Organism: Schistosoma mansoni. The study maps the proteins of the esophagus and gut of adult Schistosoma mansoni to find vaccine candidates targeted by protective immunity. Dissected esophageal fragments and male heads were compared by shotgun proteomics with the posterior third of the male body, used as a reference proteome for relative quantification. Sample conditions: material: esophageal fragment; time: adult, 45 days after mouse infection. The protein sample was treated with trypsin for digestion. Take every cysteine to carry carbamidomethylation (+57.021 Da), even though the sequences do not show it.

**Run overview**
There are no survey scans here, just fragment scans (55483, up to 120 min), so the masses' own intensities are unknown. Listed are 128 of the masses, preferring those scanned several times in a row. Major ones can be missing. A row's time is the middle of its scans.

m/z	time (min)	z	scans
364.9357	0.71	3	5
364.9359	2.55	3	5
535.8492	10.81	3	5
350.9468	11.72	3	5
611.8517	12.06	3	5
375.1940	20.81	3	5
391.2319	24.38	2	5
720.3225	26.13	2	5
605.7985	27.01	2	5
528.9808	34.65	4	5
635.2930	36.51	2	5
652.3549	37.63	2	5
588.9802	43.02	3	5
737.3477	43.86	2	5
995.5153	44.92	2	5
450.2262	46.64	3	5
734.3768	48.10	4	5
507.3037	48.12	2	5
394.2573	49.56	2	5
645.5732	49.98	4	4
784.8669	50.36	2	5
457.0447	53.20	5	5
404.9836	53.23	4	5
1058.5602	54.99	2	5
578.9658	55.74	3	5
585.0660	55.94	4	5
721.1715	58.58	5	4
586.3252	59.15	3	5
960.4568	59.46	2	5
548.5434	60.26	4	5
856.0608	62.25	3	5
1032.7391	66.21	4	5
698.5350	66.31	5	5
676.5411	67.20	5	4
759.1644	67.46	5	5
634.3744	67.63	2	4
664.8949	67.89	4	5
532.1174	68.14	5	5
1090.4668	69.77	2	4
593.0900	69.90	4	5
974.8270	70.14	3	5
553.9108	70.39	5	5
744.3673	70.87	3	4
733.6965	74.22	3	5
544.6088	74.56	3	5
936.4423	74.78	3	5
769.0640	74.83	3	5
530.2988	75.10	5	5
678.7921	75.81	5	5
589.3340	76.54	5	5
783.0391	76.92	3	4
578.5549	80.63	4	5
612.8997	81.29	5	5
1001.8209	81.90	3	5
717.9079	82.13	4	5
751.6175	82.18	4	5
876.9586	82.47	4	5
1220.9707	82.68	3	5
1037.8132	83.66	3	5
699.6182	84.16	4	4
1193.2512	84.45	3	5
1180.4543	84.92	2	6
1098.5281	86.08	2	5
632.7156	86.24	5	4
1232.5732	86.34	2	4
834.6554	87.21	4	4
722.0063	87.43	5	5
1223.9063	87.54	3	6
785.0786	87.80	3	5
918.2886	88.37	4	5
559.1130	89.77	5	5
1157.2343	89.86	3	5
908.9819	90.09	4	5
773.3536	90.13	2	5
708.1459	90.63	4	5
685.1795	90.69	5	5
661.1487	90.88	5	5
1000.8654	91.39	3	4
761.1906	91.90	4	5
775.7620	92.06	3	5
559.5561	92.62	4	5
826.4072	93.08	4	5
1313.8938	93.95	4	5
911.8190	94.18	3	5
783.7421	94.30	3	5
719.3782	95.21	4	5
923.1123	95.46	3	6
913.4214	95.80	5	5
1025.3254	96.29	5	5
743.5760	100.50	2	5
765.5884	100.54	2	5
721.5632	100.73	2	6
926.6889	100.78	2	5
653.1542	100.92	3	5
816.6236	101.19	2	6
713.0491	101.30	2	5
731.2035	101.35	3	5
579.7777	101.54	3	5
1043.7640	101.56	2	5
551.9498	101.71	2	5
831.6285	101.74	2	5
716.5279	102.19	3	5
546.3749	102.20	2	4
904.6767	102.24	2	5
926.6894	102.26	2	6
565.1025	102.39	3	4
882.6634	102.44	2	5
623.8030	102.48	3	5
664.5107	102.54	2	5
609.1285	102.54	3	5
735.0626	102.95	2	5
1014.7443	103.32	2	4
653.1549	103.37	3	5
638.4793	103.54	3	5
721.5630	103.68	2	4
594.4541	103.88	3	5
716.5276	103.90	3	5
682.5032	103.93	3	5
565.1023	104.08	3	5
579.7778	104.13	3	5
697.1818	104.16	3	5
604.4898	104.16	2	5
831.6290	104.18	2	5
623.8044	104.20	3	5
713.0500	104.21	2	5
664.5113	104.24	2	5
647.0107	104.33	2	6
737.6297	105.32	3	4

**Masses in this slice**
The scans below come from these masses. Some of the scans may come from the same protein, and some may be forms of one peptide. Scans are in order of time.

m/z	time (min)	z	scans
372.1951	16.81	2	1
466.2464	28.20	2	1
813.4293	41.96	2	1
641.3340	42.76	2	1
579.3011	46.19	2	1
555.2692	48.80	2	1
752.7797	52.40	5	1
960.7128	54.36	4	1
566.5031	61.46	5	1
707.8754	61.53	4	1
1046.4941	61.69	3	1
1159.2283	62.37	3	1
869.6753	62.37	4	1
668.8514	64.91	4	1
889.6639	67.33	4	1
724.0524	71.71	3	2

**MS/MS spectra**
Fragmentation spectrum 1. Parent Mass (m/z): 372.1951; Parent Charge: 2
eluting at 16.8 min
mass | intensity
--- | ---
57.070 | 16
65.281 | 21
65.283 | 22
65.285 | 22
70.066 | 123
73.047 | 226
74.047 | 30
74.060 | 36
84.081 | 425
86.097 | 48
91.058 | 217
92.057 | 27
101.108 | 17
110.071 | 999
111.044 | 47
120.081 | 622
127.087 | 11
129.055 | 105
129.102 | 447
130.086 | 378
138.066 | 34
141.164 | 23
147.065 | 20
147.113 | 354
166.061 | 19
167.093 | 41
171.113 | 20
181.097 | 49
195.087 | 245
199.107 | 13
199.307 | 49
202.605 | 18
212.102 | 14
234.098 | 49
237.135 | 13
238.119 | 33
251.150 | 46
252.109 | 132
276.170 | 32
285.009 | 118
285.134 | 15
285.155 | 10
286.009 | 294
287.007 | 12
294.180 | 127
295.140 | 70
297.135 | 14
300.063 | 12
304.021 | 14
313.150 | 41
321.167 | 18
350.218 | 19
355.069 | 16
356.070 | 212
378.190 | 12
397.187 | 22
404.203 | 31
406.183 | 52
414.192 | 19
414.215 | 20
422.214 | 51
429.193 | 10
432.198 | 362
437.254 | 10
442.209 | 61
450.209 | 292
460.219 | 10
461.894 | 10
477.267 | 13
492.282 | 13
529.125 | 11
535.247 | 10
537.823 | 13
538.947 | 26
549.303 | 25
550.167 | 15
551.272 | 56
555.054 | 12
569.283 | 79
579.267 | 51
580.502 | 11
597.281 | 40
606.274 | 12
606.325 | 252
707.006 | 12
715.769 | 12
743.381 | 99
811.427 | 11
Best hit: HGGPTFK [99%]
Labelled peaks: 110.071 H immonium | 120.081 F immonium | 129.102 y1-H2O | 84.081 K-NH3 immonium | 130.086 y1-NH3 | 432.198 b5-H2O | 147.113 y1 | 450.209 b5 | 606.325 y6 | 195.087 b2 | 252.109 b3 | 294.180 y2 | 70.066 P immonium | 743.381 precursor | 569.283 a6 | 579.267 b6-H2O | 422.214 a5 | 181.097 int. PT-H2O | 234.098 b3-H2O | 167.093 a2 | 313.150 int. GGPT | 597.281 b6 | 74.060 T immonium | 276.170 y2-H2O | 549.303 y5 | 171.113 int. PT-CO | 101.108 K immonium | 212.102 int. GGP | 199.107 int. PT | 492.282 y4

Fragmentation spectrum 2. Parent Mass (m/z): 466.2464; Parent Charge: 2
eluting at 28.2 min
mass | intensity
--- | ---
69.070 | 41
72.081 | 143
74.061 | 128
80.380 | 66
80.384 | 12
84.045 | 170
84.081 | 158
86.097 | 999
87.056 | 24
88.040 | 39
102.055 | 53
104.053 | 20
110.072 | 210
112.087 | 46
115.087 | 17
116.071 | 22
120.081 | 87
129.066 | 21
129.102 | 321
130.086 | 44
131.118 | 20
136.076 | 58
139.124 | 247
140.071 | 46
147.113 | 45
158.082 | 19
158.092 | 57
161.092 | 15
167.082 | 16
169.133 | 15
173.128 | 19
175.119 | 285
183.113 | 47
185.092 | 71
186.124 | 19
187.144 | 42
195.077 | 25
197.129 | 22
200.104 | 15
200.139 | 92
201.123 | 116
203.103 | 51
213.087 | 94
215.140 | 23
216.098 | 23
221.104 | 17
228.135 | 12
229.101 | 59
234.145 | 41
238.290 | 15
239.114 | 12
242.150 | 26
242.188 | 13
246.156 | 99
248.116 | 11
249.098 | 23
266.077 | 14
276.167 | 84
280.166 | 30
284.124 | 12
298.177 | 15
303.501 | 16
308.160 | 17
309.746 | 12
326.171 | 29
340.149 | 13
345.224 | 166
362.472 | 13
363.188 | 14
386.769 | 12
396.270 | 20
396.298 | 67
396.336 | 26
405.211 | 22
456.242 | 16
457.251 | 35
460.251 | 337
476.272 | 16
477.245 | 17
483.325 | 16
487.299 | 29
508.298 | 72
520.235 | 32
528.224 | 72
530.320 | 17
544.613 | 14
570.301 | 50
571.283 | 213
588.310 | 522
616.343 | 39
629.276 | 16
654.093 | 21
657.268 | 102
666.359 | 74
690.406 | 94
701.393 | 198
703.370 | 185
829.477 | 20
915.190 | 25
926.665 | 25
Best hit: ETIQDVAR [99%]
Labelled peaks: 86.097 L/I immonium | 588.310 y5 | 460.251 y4 | 175.119 y1 | 571.283 y5-NH3 | 701.393 y6 | 84.045 E-H2O immonium | 345.224 y3 | 72.081 V immonium | 74.061 T immonium | 246.156 y2 | 213.087 b2-H2O | 158.092 y1-NH3 | 102.055 a1 | 203.103 a2 | 570.301 y5-H2O | 112.087 R-NH3 immonium | 187.144 int. TI-CO | 88.040 D immonium | 326.171 b3-H2O | 242.150 int. IQ | 215.140 int. TI | 197.129 int. TI-H2O | 456.242 int. IQDV

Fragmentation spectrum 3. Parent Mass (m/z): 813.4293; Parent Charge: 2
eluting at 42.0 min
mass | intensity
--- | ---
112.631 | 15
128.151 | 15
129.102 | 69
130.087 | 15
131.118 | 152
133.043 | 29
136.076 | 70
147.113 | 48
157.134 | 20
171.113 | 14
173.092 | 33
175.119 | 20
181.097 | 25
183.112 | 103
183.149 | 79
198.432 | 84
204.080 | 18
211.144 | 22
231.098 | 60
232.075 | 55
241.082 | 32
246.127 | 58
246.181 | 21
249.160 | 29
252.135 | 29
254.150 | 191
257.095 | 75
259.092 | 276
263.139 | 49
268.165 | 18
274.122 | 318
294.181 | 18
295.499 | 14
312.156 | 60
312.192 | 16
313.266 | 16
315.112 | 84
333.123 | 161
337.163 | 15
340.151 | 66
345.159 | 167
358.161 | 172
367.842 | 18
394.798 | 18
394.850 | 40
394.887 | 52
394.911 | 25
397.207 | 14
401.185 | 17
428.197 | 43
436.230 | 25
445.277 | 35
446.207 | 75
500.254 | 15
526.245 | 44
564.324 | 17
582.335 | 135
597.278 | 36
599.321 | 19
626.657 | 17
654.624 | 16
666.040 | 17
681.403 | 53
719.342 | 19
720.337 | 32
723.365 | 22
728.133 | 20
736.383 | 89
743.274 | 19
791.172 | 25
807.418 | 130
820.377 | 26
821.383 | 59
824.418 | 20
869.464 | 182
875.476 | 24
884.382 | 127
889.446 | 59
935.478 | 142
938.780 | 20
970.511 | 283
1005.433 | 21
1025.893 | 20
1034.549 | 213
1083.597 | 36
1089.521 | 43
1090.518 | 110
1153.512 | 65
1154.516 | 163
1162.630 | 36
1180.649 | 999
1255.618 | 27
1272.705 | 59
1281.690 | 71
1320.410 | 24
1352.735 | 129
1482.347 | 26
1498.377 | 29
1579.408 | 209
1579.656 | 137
Best hit: ICATPITGMVHAQVK [99%]
Labelled peaks: 1180.649 y11 | 274.122 b2 | 970.511 y9 | 869.464 y8 | 345.159 b3 | 333.123 int. CAT | 582.335 y5 | 1352.735 y13 | 315.112 int. CAT-H2O | 446.207 b4 | 1281.690 y12 | 129.102 y1-H2O | 246.127 a2 | 681.403 y6 | 147.113 y1 | 428.197 b4-H2O | 1083.597 y10 | 1162.630 y11-H2O | 445.277 y4 | 133.043 C(cam) immonium | 436.230 int. VHAQ | 246.181 y2 | 599.321 int. PITGMV | 294.181 int. TPI-H2O | 312.192 int. TPI | 337.163 int. HAQ | 500.254 int. PITGM | 130.087 y1-NH3

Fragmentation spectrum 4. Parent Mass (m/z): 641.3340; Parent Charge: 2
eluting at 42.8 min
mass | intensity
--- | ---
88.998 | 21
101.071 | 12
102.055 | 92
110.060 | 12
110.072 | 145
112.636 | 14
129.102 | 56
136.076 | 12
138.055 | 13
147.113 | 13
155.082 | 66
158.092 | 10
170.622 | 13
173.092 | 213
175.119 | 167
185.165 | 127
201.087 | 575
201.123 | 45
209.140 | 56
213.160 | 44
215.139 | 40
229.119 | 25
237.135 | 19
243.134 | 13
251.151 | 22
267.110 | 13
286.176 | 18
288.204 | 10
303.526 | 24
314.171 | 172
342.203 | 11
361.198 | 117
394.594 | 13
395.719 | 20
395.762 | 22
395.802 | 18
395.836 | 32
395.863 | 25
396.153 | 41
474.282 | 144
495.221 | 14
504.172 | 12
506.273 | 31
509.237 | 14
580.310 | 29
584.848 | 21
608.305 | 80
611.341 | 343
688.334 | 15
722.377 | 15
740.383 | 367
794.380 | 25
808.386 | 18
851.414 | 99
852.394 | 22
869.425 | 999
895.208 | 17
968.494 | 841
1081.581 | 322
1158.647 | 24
Best hit: AEIVEEHLWR [99%]
Labelled peaks: 869.425 y6 | 968.494 y7 | 201.087 b2 | 740.383 y5 | 611.341 y4 | 1081.581 y8 | 173.092 a2 | 314.171 b3 | 175.119 y1 | 110.072 H immonium | 474.282 y3 | 185.165 int. IV-CO | 361.198 y2 | 851.414 y6-H2O | 102.055 E immonium | 201.123 int. VE-CO | 213.160 int. IV | 396.153 int. EEH | 215.139 int. EI-CO | 229.119 int. VE | 251.151 int. HL | 852.394 y6-NH3 | 286.176 a3 | 808.386 b7 | 722.377 y5-H2O | 495.221 int. VEEH | 509.237 int. EEHL | 267.110 int. EH | 243.134 int. EI | 342.203 int. EIV | 158.092 y1-NH3

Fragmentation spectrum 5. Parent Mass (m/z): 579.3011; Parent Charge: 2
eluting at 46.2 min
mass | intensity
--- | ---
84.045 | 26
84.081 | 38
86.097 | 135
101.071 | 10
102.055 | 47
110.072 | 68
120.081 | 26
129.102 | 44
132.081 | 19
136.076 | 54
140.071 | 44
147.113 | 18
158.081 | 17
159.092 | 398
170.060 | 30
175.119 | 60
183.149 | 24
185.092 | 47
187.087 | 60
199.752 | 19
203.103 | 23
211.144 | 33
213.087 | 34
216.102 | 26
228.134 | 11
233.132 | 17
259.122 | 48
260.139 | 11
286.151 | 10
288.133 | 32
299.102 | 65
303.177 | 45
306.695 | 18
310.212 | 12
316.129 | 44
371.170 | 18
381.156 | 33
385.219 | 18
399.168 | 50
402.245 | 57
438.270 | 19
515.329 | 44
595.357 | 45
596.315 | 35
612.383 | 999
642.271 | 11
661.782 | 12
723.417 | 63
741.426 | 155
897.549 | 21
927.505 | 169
Best hit: ETWEPLVQR [99%]
Labelled peaks: 612.383 y5 | 159.092 W immonium | 927.505 y7 | 741.426 y6 | 86.097 L/I immonium | 723.417 y6-H2O | 175.119 y1 | 402.245 y3 | 399.168 b3-H2O | 102.055 a1 | 303.177 y2 | 595.357 y5-NH3 | 515.329 y4 | 316.129 int. WE | 213.087 b2-H2O | 211.144 int. PL | 288.133 int. TW | 84.045 E-H2O immonium | 183.149 int. PL-CO | 203.103 a2 | 438.270 int. PLVQ | 306.695 y5++ | 385.219 y3-NH3 | 310.212 int. PLV | 260.139 int. TW-CO | 228.134 int. VQ | 286.151 y2-NH3 | 101.071 Q immonium

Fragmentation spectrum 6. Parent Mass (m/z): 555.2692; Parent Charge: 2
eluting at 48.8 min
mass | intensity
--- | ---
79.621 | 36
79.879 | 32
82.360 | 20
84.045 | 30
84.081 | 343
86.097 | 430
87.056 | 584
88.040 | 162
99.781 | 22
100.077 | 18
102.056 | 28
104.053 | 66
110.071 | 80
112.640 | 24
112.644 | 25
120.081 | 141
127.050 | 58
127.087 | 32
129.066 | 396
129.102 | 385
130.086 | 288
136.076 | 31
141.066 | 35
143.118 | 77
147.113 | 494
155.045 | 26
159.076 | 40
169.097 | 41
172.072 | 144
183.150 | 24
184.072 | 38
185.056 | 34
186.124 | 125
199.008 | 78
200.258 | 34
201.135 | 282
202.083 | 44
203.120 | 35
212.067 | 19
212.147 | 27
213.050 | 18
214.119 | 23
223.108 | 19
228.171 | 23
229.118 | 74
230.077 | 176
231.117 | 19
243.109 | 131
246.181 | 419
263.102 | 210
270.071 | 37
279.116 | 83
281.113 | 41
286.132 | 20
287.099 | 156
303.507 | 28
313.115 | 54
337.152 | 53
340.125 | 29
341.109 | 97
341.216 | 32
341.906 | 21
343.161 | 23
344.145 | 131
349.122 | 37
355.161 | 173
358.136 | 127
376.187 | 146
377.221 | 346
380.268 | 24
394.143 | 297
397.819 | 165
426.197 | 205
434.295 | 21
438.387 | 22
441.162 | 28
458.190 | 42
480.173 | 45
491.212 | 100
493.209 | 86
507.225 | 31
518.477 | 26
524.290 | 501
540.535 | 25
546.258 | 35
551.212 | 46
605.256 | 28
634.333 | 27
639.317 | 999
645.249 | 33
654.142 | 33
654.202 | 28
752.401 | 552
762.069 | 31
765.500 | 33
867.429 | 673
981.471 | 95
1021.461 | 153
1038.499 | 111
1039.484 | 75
Best hit: AGNDLDFMVK [99%]
Labelled peaks: 639.317 y5 | 867.429 y7 | 87.056 N immonium | 752.401 y6 | 524.290 y4 | 147.113 y1 | 86.097 L/I immonium | 246.181 y2 | 129.066 b2 | 129.102 y1-H2O | 377.221 y3 | 84.081 K-NH3 immonium | 394.143 int. DFM | 130.086 y1-NH3 | 263.102 int. DF | 230.077 int. ND | 88.040 D immonium | 287.099 int. GND | 1021.461 y9-NH3 | 376.187 int. LDF | 172.072 int. GN | 120.081 F immonium | 344.145 int. DLD | 243.109 b3 | 358.136 b4 | 1038.499 y9 | 491.212 int. DLDF | 341.109 b4-NH3 | 981.471 y8 | 493.209 int. DFMV | 279.116 int. FM | 229.118 int. DL | 104.053 M immonium | 202.083 int. ND-CO | 458.190 int. NDLD | 546.258 precursor-H2O++ | 203.120 int. MV-CO | 507.225 int. LDFM | 340.125 b4-H2O | 343.161 int. NDL | 228.171 y2-H2O | 231.117 int. MV

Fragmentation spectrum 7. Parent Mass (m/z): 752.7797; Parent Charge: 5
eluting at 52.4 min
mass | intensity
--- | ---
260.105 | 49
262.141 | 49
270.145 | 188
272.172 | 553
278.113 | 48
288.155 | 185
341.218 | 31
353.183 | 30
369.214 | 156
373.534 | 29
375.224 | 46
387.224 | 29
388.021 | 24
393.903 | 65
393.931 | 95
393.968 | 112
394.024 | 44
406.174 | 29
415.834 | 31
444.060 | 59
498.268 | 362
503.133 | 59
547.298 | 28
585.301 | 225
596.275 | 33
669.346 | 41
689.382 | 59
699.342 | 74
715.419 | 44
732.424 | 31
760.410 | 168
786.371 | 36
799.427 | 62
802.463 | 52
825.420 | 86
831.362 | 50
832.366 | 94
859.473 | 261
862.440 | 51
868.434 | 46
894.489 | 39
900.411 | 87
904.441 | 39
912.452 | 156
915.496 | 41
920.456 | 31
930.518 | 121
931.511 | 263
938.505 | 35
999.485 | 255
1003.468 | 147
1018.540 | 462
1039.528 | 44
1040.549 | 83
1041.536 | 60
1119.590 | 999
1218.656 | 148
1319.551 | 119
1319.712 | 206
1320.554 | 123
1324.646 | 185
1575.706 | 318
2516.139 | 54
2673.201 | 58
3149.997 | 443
Best hit: KRDFNVVAYNQTMQQIAASNRPIDVNSNSPEPR [90%]
Labelled peaks: 272.172 y2 | 498.268 y4 | 859.473 b7 | 999.485 y9 | 585.301 y5 | 1324.646 y12 | 760.410 b6 | 912.452 b15++ | 930.518 b8 | 900.411 y8 | 699.342 y6 | 868.434 y16-NH3++ | 786.371 y7 | 406.174 int. YNQ | 547.298 b4
Further peaks fit a co-eluting peptide: SVTVTSELNTVIDK, charge 2, m/z 753.41; its peaks: 262.141 y2 | 288.155 b3 | 375.224 y3 | 387.224 b4 | 689.382 y6 | 802.463 y7 | 931.511 y8 | 1018.540 y9 | 1119.590 y10 | 1218.656 y11 | 1319.712 y12

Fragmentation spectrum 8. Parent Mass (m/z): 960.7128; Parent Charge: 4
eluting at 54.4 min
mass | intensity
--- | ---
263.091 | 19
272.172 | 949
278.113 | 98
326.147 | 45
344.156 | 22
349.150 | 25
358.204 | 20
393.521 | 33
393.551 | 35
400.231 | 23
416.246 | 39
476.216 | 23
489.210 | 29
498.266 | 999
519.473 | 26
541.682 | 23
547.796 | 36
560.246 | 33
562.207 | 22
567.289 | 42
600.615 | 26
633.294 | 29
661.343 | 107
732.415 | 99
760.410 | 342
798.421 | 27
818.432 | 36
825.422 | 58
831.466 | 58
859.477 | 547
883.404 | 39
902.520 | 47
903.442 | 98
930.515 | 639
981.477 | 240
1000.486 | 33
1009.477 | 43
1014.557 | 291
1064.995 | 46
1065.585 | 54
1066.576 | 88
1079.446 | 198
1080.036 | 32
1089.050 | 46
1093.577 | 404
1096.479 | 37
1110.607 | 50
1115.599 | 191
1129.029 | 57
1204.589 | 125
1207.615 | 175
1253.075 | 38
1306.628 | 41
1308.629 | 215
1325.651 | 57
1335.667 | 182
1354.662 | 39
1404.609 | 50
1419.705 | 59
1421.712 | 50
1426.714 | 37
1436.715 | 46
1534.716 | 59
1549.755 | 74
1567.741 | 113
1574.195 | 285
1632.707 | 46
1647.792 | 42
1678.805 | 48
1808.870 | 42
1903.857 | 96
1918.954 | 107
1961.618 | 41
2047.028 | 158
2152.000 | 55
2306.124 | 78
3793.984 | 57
Compared with scan 7, this peptide measures about 79.96 Da heavier. The peaks in common include scan 7's b6, b7, b8, y2 and y4. Moved by the same mass: scan 7's y9 to 1079.446, y12 to 1404.609.
Best hit: KRDFNVVAYNQTMQQIAASNRPIDVNSNS[Phospho]PEPR [95%]
Labelled peaks: 498.266 y4 | 272.172 y2 | 930.515 b8 | 859.477 b7 | 1093.577 b9 | 760.410 b6 | 981.477 y9-H3PO4 | 1079.446 y9 | 1335.667 b11 | 1207.615 b10 | 2047.028 y19-H3PO4 | 1567.741 b13 | 1918.954 b16-H2O | 661.343 b5 | 732.415 a6 | 278.113 int. YN | 903.442 b15-H2O++ | 1903.857 y17 | 2306.124 y21-H3PO4 | 1549.755 b13-H2O | 1419.705 b12-NH3 | 1065.585 a9 | 1404.609 y12 | 1421.712 b25-H2O++ | 1678.805 b14-NH3 | 902.520 a8 | 1436.715 b12 | 326.147 int. NQT-H2O | 567.289 y5-H3PO4 | 1306.628 y12-H3PO4 | 1253.075 y22++ | 489.210 int. QTMQ | 349.150 int. AYN | 476.216 int. DFNV | 400.231 b3 | 344.156 int. NQT

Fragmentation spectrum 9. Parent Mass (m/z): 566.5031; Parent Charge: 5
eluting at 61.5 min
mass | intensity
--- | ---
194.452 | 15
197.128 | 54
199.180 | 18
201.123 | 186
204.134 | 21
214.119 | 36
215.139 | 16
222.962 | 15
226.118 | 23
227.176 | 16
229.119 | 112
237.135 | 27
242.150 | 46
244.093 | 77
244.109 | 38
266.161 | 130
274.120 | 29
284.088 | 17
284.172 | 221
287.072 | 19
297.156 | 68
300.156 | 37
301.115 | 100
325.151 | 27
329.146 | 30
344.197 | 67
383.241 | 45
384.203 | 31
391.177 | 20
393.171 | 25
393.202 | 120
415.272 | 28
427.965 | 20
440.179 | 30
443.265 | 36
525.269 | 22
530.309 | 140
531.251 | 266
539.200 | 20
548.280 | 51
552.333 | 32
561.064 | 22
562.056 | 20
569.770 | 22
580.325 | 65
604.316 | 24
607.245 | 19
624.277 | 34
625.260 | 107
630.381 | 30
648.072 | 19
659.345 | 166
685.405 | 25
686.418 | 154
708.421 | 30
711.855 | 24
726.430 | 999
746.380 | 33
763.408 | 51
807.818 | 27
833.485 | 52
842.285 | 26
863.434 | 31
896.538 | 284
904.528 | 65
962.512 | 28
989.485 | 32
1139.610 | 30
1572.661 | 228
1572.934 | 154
Best hit: RATSDKSWGFVLQGGVDQGLPVFVHK [90%]
Labelled peaks: 726.430 y6 | 896.538 y8 | 531.251 b5 | 284.172 y2 | 659.345 b6 | 530.309 y4 | 266.161 y2-H2O | 301.115 int. DQG | 244.093 int. DQ | 344.197 int. PVF | 580.325 int. PVFVH | 197.128 int. PV | 242.150 int. LQ | 383.241 y3 | 244.109 int. WG | 214.119 int. GGV | 443.265 int. PVFV | 746.380 b7 | 989.485 b9 | 384.203 int. FVH | 1139.610 y10 | 329.146 int. GGVD | 274.120 int. SW | 237.135 int. VH | 391.177 int. WGF
Further peaks fit a co-eluting peptide: DLAFGNIVVGK, charge 2, m/z 566.82; its peaks: 204.134 y2 | 229.119 b2 | 300.156 b3 | 686.418 y7 | 833.485 y8 | 904.528 y9

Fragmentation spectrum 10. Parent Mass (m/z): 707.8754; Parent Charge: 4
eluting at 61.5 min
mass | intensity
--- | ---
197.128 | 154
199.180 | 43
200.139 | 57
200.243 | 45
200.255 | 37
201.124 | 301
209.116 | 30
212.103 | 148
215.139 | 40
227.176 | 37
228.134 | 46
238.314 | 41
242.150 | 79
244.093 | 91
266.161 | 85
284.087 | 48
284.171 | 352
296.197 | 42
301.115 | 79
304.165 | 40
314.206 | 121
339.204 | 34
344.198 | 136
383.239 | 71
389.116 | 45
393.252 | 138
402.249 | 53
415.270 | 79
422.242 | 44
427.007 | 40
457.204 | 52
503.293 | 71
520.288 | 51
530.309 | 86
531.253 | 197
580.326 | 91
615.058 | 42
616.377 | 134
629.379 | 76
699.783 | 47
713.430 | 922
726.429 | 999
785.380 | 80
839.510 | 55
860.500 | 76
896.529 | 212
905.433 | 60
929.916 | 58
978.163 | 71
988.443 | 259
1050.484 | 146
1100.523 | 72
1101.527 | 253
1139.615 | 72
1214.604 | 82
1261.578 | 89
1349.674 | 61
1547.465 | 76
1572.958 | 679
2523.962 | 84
The same neutral mass as scan 9, in a different charge state and at about the same time. Shared peaks include that scan's b5, y2, y3, y4, y6, y8 and y10.
Best hit: RATSDKSWGFVLQGGVDQGLPVFVHK [90%]
Labelled peaks: 726.429 y6 | 284.171 y2 | 896.529 y8 | 531.253 b5 | 344.198 int. PVF | 580.326 int. PVFVH | 530.309 y4 | 266.161 y2-H2O | 1214.604 b23-H2O++ | 301.115 int. DQG | 629.379 y5 | 1139.615 y10 | 383.239 y3 | 839.510 y7 | 304.165 int. GFV
Further peaks fit a co-eluting peptide: KGYPFNVDEPNFPLTNLR, charge 3, m/z 707.70; its peaks: 503.293 y4 | 616.377 y5 | 713.430 y6 | 860.500 y7 | 1050.484 b9 | 1261.578 b11

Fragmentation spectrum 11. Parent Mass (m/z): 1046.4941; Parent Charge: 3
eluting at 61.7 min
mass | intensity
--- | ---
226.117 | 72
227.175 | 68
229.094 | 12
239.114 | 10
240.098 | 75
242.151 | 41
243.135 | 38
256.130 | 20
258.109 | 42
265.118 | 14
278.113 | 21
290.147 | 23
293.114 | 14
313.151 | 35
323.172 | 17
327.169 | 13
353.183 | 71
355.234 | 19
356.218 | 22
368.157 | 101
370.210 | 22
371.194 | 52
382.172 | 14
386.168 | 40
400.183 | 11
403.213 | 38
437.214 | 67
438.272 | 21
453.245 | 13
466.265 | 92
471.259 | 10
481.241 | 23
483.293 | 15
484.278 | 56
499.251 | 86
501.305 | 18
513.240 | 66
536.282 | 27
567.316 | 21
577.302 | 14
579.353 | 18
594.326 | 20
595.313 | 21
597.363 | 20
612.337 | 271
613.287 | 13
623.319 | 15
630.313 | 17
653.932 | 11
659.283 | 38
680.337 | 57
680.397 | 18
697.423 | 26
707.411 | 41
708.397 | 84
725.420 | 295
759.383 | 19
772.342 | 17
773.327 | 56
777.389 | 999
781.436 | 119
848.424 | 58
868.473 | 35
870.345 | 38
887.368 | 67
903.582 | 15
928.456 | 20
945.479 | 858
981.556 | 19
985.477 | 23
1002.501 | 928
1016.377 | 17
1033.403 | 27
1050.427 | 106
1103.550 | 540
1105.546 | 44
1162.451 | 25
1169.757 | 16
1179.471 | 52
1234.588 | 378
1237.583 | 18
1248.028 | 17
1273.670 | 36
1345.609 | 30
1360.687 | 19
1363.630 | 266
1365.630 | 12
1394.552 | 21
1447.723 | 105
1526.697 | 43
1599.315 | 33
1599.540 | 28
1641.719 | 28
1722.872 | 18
Best hit: ILEQQLPQSSMGANNYEMTGPAPGSVFDR [99%]
Labelled peaks: 777.389 y7 | 1002.501 y10 | 945.479 y9 | 1103.550 y11 | 1234.588 y12 | 725.420 b6 | 612.337 b5 | 1363.630 y13 | 368.157 int. EQQ-H2O | 466.265 b4-H2O | 499.251 int. LEQQ | 708.397 b6-NH3 | 240.098 int. EQ-H2O | 226.117 int. PQ | 353.183 int. LEQ-H2O | 227.175 b2 | 437.214 y3 | 848.424 y8 | 680.337 y6 | 484.278 b4 | 371.194 int. LEQ | 1526.697 y14 | 258.109 int. EQ | 707.411 b6-H2O | 242.151 int. QL | 386.168 int. EQQ | 243.135 int. LE | 313.151 int. PQS | 1345.609 y13-H2O | 536.282 y4 | 697.423 a6 | 985.477 y10-NH3 | 290.147 y2 | 356.218 b3 | 370.210 int. QQL | 595.313 b5-NH3 | 278.113 int. NY | 928.456 y9-NH3 | 594.326 b5-H2O | 256.130 int. TGP | 759.383 y7-H2O | 323.172 int. GPAP | 623.319 y5 | 265.118 int. YE-CO | 293.114 int. YE | 229.094 int. NN | 400.183 int. PQSS

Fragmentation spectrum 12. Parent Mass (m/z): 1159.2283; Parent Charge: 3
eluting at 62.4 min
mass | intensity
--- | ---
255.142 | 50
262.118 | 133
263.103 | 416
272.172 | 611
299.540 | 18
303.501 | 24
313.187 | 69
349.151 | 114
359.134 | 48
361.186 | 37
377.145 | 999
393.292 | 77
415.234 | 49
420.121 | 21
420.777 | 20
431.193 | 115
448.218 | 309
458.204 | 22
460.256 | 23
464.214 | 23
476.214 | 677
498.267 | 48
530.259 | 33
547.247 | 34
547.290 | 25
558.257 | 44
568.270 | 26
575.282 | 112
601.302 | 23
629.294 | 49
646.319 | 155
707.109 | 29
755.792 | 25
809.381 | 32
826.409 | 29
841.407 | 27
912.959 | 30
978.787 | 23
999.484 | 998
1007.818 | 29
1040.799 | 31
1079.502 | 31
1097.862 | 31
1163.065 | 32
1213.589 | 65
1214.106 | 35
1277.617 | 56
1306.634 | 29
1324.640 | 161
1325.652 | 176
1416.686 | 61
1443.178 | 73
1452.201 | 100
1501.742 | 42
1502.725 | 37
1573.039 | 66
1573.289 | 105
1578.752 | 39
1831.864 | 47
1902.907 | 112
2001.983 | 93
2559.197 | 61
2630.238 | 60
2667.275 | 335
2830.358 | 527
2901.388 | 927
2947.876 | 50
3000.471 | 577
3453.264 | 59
Relative to scan 7, this peptide measures about 284.20 Da lighter. Shared peaks include scan 7's y2, y4, y9 and y12. Shifted by that mass: scan 7's b4 to 263.103 (b2 here), b6 to 476.214 (b4 here), b7 to 575.282 (b5 here), b8 to 646.319 (b6 here).
Best hit: DFNVVAYNQTMQQIAASNRPIDVNSNSPEPR [90%]
Labelled peaks: 377.145 b3 | 999.484 y9 | 2901.388 y26 | 476.214 b4 | 272.172 y2 | 3000.471 y27 | 2830.358 y25 | 263.103 b2 | 2667.275 y24 | 448.218 a4 | 1325.652 y12 isotope | 1324.640 y12 | 646.319 b6 | 262.118 int. FN | 349.151 a3 | 575.282 b5 | 313.187 int. NVV | 255.142 y2-NH3 | 629.294 b6-NH3 | 498.267 y4 | 359.134 b3-H2O | 558.257 b5-NH3 | 361.186 int. FNV | 809.381 b7 | 1306.634 y12-H2O | 568.270 y5-NH3 | 547.290 a5 | 460.256 int. FNVV | 458.204 b4-H2O

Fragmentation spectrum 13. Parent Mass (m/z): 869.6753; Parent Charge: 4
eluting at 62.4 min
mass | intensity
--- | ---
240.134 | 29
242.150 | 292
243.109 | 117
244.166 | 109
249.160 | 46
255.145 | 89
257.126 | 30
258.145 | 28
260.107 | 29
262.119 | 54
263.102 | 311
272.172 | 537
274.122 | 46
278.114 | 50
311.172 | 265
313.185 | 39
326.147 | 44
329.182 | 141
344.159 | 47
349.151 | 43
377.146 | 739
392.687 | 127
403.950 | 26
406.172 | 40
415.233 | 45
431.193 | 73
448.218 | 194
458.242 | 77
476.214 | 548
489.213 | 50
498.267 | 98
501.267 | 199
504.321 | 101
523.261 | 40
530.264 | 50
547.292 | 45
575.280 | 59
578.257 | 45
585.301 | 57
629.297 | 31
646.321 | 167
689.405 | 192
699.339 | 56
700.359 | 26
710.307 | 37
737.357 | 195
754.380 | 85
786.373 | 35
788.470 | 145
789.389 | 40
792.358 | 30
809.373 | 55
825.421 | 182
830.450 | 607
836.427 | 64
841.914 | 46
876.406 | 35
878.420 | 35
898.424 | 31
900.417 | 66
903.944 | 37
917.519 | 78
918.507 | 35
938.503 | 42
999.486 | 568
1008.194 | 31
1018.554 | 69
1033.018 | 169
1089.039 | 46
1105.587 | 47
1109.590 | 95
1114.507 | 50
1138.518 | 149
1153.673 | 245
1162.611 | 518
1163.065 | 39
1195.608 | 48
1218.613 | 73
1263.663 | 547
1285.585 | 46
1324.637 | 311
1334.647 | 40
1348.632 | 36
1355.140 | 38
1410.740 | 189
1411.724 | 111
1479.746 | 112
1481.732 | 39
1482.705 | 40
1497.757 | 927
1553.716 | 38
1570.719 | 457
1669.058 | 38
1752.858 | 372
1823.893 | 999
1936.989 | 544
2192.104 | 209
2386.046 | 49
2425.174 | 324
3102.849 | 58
Same neutral mass as scan 12, at another charge and at about the same time. Shared peaks include scan 12's b4, b5, b6, b7, y2, y4, y9 and y12.
Best hit: DFNVVAYNQTMQQIAASNRPIDVNSNSPEPR [99%]
Labelled peaks: 1823.893 y17 | 377.146 b3 | 999.486 y9 | 476.214 b4 | 1936.989 y18 | 272.172 y2 | 1752.858 y16 | 2425.174 y22 | 263.102 b2 | 1324.637 y12 | 242.150 int. QI | 448.218 a4 | 1033.018 y19++ | 646.321 b6 | 243.109 int. NQ | 498.267 y4 | 255.145 y2-NH3 | 900.417 y8 | 575.280 b5 | 585.301 y5 | 699.339 y6 | 809.373 b7 | 262.119 int. FN | 1114.507 y10 | 489.213 int. QTMQ | 278.114 int. YN | 349.151 a3 | 406.172 int. YNQ | 789.389 y14-NH3++ | 313.185 int. NVV | 903.944 y17-NH3++ | 786.373 y7 | 629.297 b6-NH3 | 257.126 int. QQ | 792.358 b7-NH3 | 260.107 int. MQ

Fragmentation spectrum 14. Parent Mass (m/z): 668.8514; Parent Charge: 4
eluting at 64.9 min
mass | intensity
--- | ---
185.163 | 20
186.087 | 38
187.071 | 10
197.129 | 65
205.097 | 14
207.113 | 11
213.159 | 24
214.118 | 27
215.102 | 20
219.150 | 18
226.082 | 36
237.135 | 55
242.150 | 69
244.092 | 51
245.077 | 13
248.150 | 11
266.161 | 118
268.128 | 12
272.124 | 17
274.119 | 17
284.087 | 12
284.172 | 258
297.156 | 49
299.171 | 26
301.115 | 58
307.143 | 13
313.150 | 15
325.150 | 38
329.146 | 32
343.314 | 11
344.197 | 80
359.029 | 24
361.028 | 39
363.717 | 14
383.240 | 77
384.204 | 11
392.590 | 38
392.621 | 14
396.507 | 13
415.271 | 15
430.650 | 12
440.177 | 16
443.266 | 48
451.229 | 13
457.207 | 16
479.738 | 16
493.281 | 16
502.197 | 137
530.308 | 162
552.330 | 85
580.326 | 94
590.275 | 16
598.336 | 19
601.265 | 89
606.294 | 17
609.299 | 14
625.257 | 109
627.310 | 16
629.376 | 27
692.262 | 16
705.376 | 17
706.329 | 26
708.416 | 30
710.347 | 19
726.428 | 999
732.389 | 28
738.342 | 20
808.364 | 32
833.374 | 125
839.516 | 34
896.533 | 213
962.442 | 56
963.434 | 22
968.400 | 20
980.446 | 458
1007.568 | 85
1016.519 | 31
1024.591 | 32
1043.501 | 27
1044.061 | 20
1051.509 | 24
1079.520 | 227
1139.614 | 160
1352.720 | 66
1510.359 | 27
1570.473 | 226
Relative to scan 10, this peptide measures about 156.10 Da lighter. Shared peaks include scan 10's y2, y3, y4, y5, y6, y7, y8 and y10.
Best hit: ATSDKSWGFVLQGGVDQGLPVFVHK [99%]
Labelled peaks: 726.428 y6 | 980.446 b9 | 284.172 y2 | 1079.520 b10 | 896.533 y8 | 530.308 y4 | 1139.614 y10 | 833.374 b8 | 266.161 y2-H2O | 580.326 int. PVFVH | 1007.568 y9-NH3 | 344.197 int. PVF | 383.240 y3 | 242.150 int. LQ | 1352.720 y13 | 197.129 int. PV | 301.115 int. DQG | 962.442 b9-H2O | 237.135 int. VH | 244.092 int. DQ | 443.266 int. PVFV | 186.087 int. QG | 839.516 y7 | 1024.591 y9 | 329.146 int. GGVD | 732.389 y14-NH3++ | 629.376 y5 | 214.118 int. GGV | 299.171 int. LQG | 213.159 int. VL | 215.102 int. VD | 185.163 int. VL-CO | 272.124 int. GVD | 274.119 int. SW | 590.275 b6 | 205.097 int. GF | 363.717 y6++ | 384.204 int. FVH

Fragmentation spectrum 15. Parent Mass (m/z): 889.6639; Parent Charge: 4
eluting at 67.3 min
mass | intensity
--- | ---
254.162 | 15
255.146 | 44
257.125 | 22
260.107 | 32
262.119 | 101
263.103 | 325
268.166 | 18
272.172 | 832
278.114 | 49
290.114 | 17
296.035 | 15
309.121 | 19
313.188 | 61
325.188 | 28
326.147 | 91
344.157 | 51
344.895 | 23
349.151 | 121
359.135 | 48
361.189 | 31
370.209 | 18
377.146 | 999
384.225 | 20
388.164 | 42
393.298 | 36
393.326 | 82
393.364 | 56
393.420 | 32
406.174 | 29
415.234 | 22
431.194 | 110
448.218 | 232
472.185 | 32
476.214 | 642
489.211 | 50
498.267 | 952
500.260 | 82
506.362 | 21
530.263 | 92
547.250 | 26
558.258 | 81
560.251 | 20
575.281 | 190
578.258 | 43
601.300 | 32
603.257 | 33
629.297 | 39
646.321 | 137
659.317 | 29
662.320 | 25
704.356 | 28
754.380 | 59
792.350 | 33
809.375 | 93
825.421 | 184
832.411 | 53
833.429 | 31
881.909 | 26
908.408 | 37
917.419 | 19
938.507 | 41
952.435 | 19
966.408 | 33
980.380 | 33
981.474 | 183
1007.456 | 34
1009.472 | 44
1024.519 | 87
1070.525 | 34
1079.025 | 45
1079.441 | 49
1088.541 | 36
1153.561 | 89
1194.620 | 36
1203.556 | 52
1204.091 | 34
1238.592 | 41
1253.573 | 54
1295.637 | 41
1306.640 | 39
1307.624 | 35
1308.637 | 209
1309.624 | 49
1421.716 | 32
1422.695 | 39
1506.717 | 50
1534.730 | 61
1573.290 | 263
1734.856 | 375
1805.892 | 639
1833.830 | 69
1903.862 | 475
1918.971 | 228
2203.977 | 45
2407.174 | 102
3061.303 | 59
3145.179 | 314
Against scan 13, this peptide measures about 79.95 Da heavier. Shared peaks include scan 13's b2, b3, b4, b5, b6, b7, y2 and y4. Moved by the same mass: scan 13's y8 to 980.380, y9 to 1079.441, y17 to 1903.862.
Best hit: DFNVVAYNQTMQQIAASNRPIDVNSNS[Phospho]PEPR [85%] or DFNVVAYNQTMQQIAASNRPIDVNS[Phospho]NSPEPR [15%]
Labelled peaks (best match): 377.146 b3 | 498.267 y4 | 272.172 y2 | 476.214 b4 | 1805.892 y17-H3PO4 | 1903.862 y17 | 1734.856 y16-H3PO4 | 263.103 b2 | 448.218 a4 | 1918.971 y18-H3PO4 | 575.281 b5 | 981.474 y9-H3PO4 | 646.321 b6 | 349.151 a3 | 2407.174 y22-H3PO4 | 262.119 int. FN | 809.375 b7 | 326.147 int. NQT-H2O | 1153.561 y21-H3PO4++ | 558.258 b5-NH3 | 313.188 int. NVV | 832.411 y15-H3PO4++ | 344.157 int. NQT | 489.211 int. QTMQ | 278.114 int. YN | 1079.441 y9 | 359.135 b3-H2O | 255.146 y2-NH3 | 388.164 int. MQQ | 629.297 b6-NH3 | 1306.640 y12-H3PO4 | 908.408 y16-NH3++ | 1204.091 y22-H3PO4++ | 792.350 b7-NH3 | 980.380 y8 | 260.107 int. MQ | 361.189 int. FNV | 406.174 int. YNQ | 257.125 int. QQ | 384.225 int. NVVA | 952.435 y17++ | 370.209 int. QQI | 254.162 y2-H2O

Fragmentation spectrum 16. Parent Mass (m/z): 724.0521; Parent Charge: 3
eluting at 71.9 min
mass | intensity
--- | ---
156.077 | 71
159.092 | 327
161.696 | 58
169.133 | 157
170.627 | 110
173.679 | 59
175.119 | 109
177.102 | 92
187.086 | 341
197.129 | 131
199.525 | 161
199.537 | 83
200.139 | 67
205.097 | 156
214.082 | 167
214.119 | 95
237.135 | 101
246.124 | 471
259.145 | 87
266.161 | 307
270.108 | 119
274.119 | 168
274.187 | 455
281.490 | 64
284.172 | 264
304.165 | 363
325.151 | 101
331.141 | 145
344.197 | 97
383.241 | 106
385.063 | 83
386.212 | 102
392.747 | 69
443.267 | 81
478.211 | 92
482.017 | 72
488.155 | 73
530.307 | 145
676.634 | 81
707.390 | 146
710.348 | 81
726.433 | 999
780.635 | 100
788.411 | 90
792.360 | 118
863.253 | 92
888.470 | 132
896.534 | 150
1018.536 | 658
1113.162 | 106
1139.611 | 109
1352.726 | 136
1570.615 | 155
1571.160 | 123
Against scan 14, this peptide measures about 502.24 Da lighter. The peaks in common include that scan's y2, y3, y4, y6, y8, y10 and y13. Moved by the same mass: that scan's b8 to 331.141 (b3 here), b9 to 478.211 (b4 here).
Best hit: SWGFVLQGGVDQGLPVFVHK [99%]
Labelled peaks: 726.433 y6 | 246.124 a2 | 304.165 int. GFV | 159.092 W immonium | 266.161 y2-H2O | 284.172 y2 | 274.119 b2 | 896.534 y8 | 530.307 y4 | 331.141 b3 | 1352.726 y13 | 1139.611 y10 | 383.241 y3 | 344.197 int. PVF | 214.119 int. GGV | 478.211 b4 | 443.267 int. PVFV

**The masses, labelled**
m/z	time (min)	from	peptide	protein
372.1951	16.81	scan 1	HGGPTFK	PDZ domain-containing protein (G4V896)
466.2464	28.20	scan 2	ETIQDVAR	Dynamin-like GTPase OPA1, mitochondrial (A0A3Q0KDR5)
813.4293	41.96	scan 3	ICATPITGMVHAQVK	PDZ domain-containing protein (G4V896)
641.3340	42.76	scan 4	AEIVEEHLWR	PDZ domain-containing protein (G4V896)
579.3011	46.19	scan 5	ETWEPLVQR	Dynamin-like GTPase OPA1, mitochondrial (A0A3Q0KDR5)
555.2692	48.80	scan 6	AGNDLDFMVK	PDZ domain-containing protein (G4V896)
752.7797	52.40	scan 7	KRDFNVVAYNQTMQQIAASNRPIDVNSNSPEPR	PDZ domain-containing protein (G4V896)
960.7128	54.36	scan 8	KRDFNVVAYNQTMQQIAASNRPIDVNSNS[Phospho]PEPR	PDZ domain-containing protein (G4V896)
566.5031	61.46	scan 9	RATSDKSWGFVLQGGVDQGLPVFVHK	PDZ domain-containing protein (G4V896)
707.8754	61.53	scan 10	RATSDKSWGFVLQGGVDQGLPVFVHK	PDZ domain-containing protein (G4V896)
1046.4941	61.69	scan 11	ILEQQLPQSSMGANNYEMTGPAPGSVFDR	PDZ domain-containing protein (G4V896)
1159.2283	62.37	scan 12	DFNVVAYNQTMQQIAASNRPIDVNSNSPEPR	PDZ domain-containing protein (G4V896)
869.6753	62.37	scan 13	DFNVVAYNQTMQQIAASNRPIDVNSNSPEPR	PDZ domain-containing protein (G4V896)
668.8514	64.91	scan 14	ATSDKSWGFVLQGGVDQGLPVFVHK	PDZ domain-containing protein (G4V896)
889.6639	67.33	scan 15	DFNVVAYNQTMQQIAASNRPIDVNSNS[Phospho]PEPR (site uncertain)	PDZ domain-containing protein (G4V896)
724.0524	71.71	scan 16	SWGFVLQGGVDQGLPVFVHK	PDZ domain-containing protein (G4V896)

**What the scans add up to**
- Scans 1, 3, 4, 6, 7, 8, 9, 10, 11, 12, 13, 14, 15 and 16: 10 peptides of PDZ domain-containing protein (G4V896). These scans cover residues 12-37, 58-72, 78-137 and 146-174 of its 197 residues.
- Scans 2 and 5: 2 peptides of Dynamin-like GTPase OPA1, mitochondrial (A0A3Q0KDR5). These scans cover residues 343-350 and 763-771 of its 917 residues.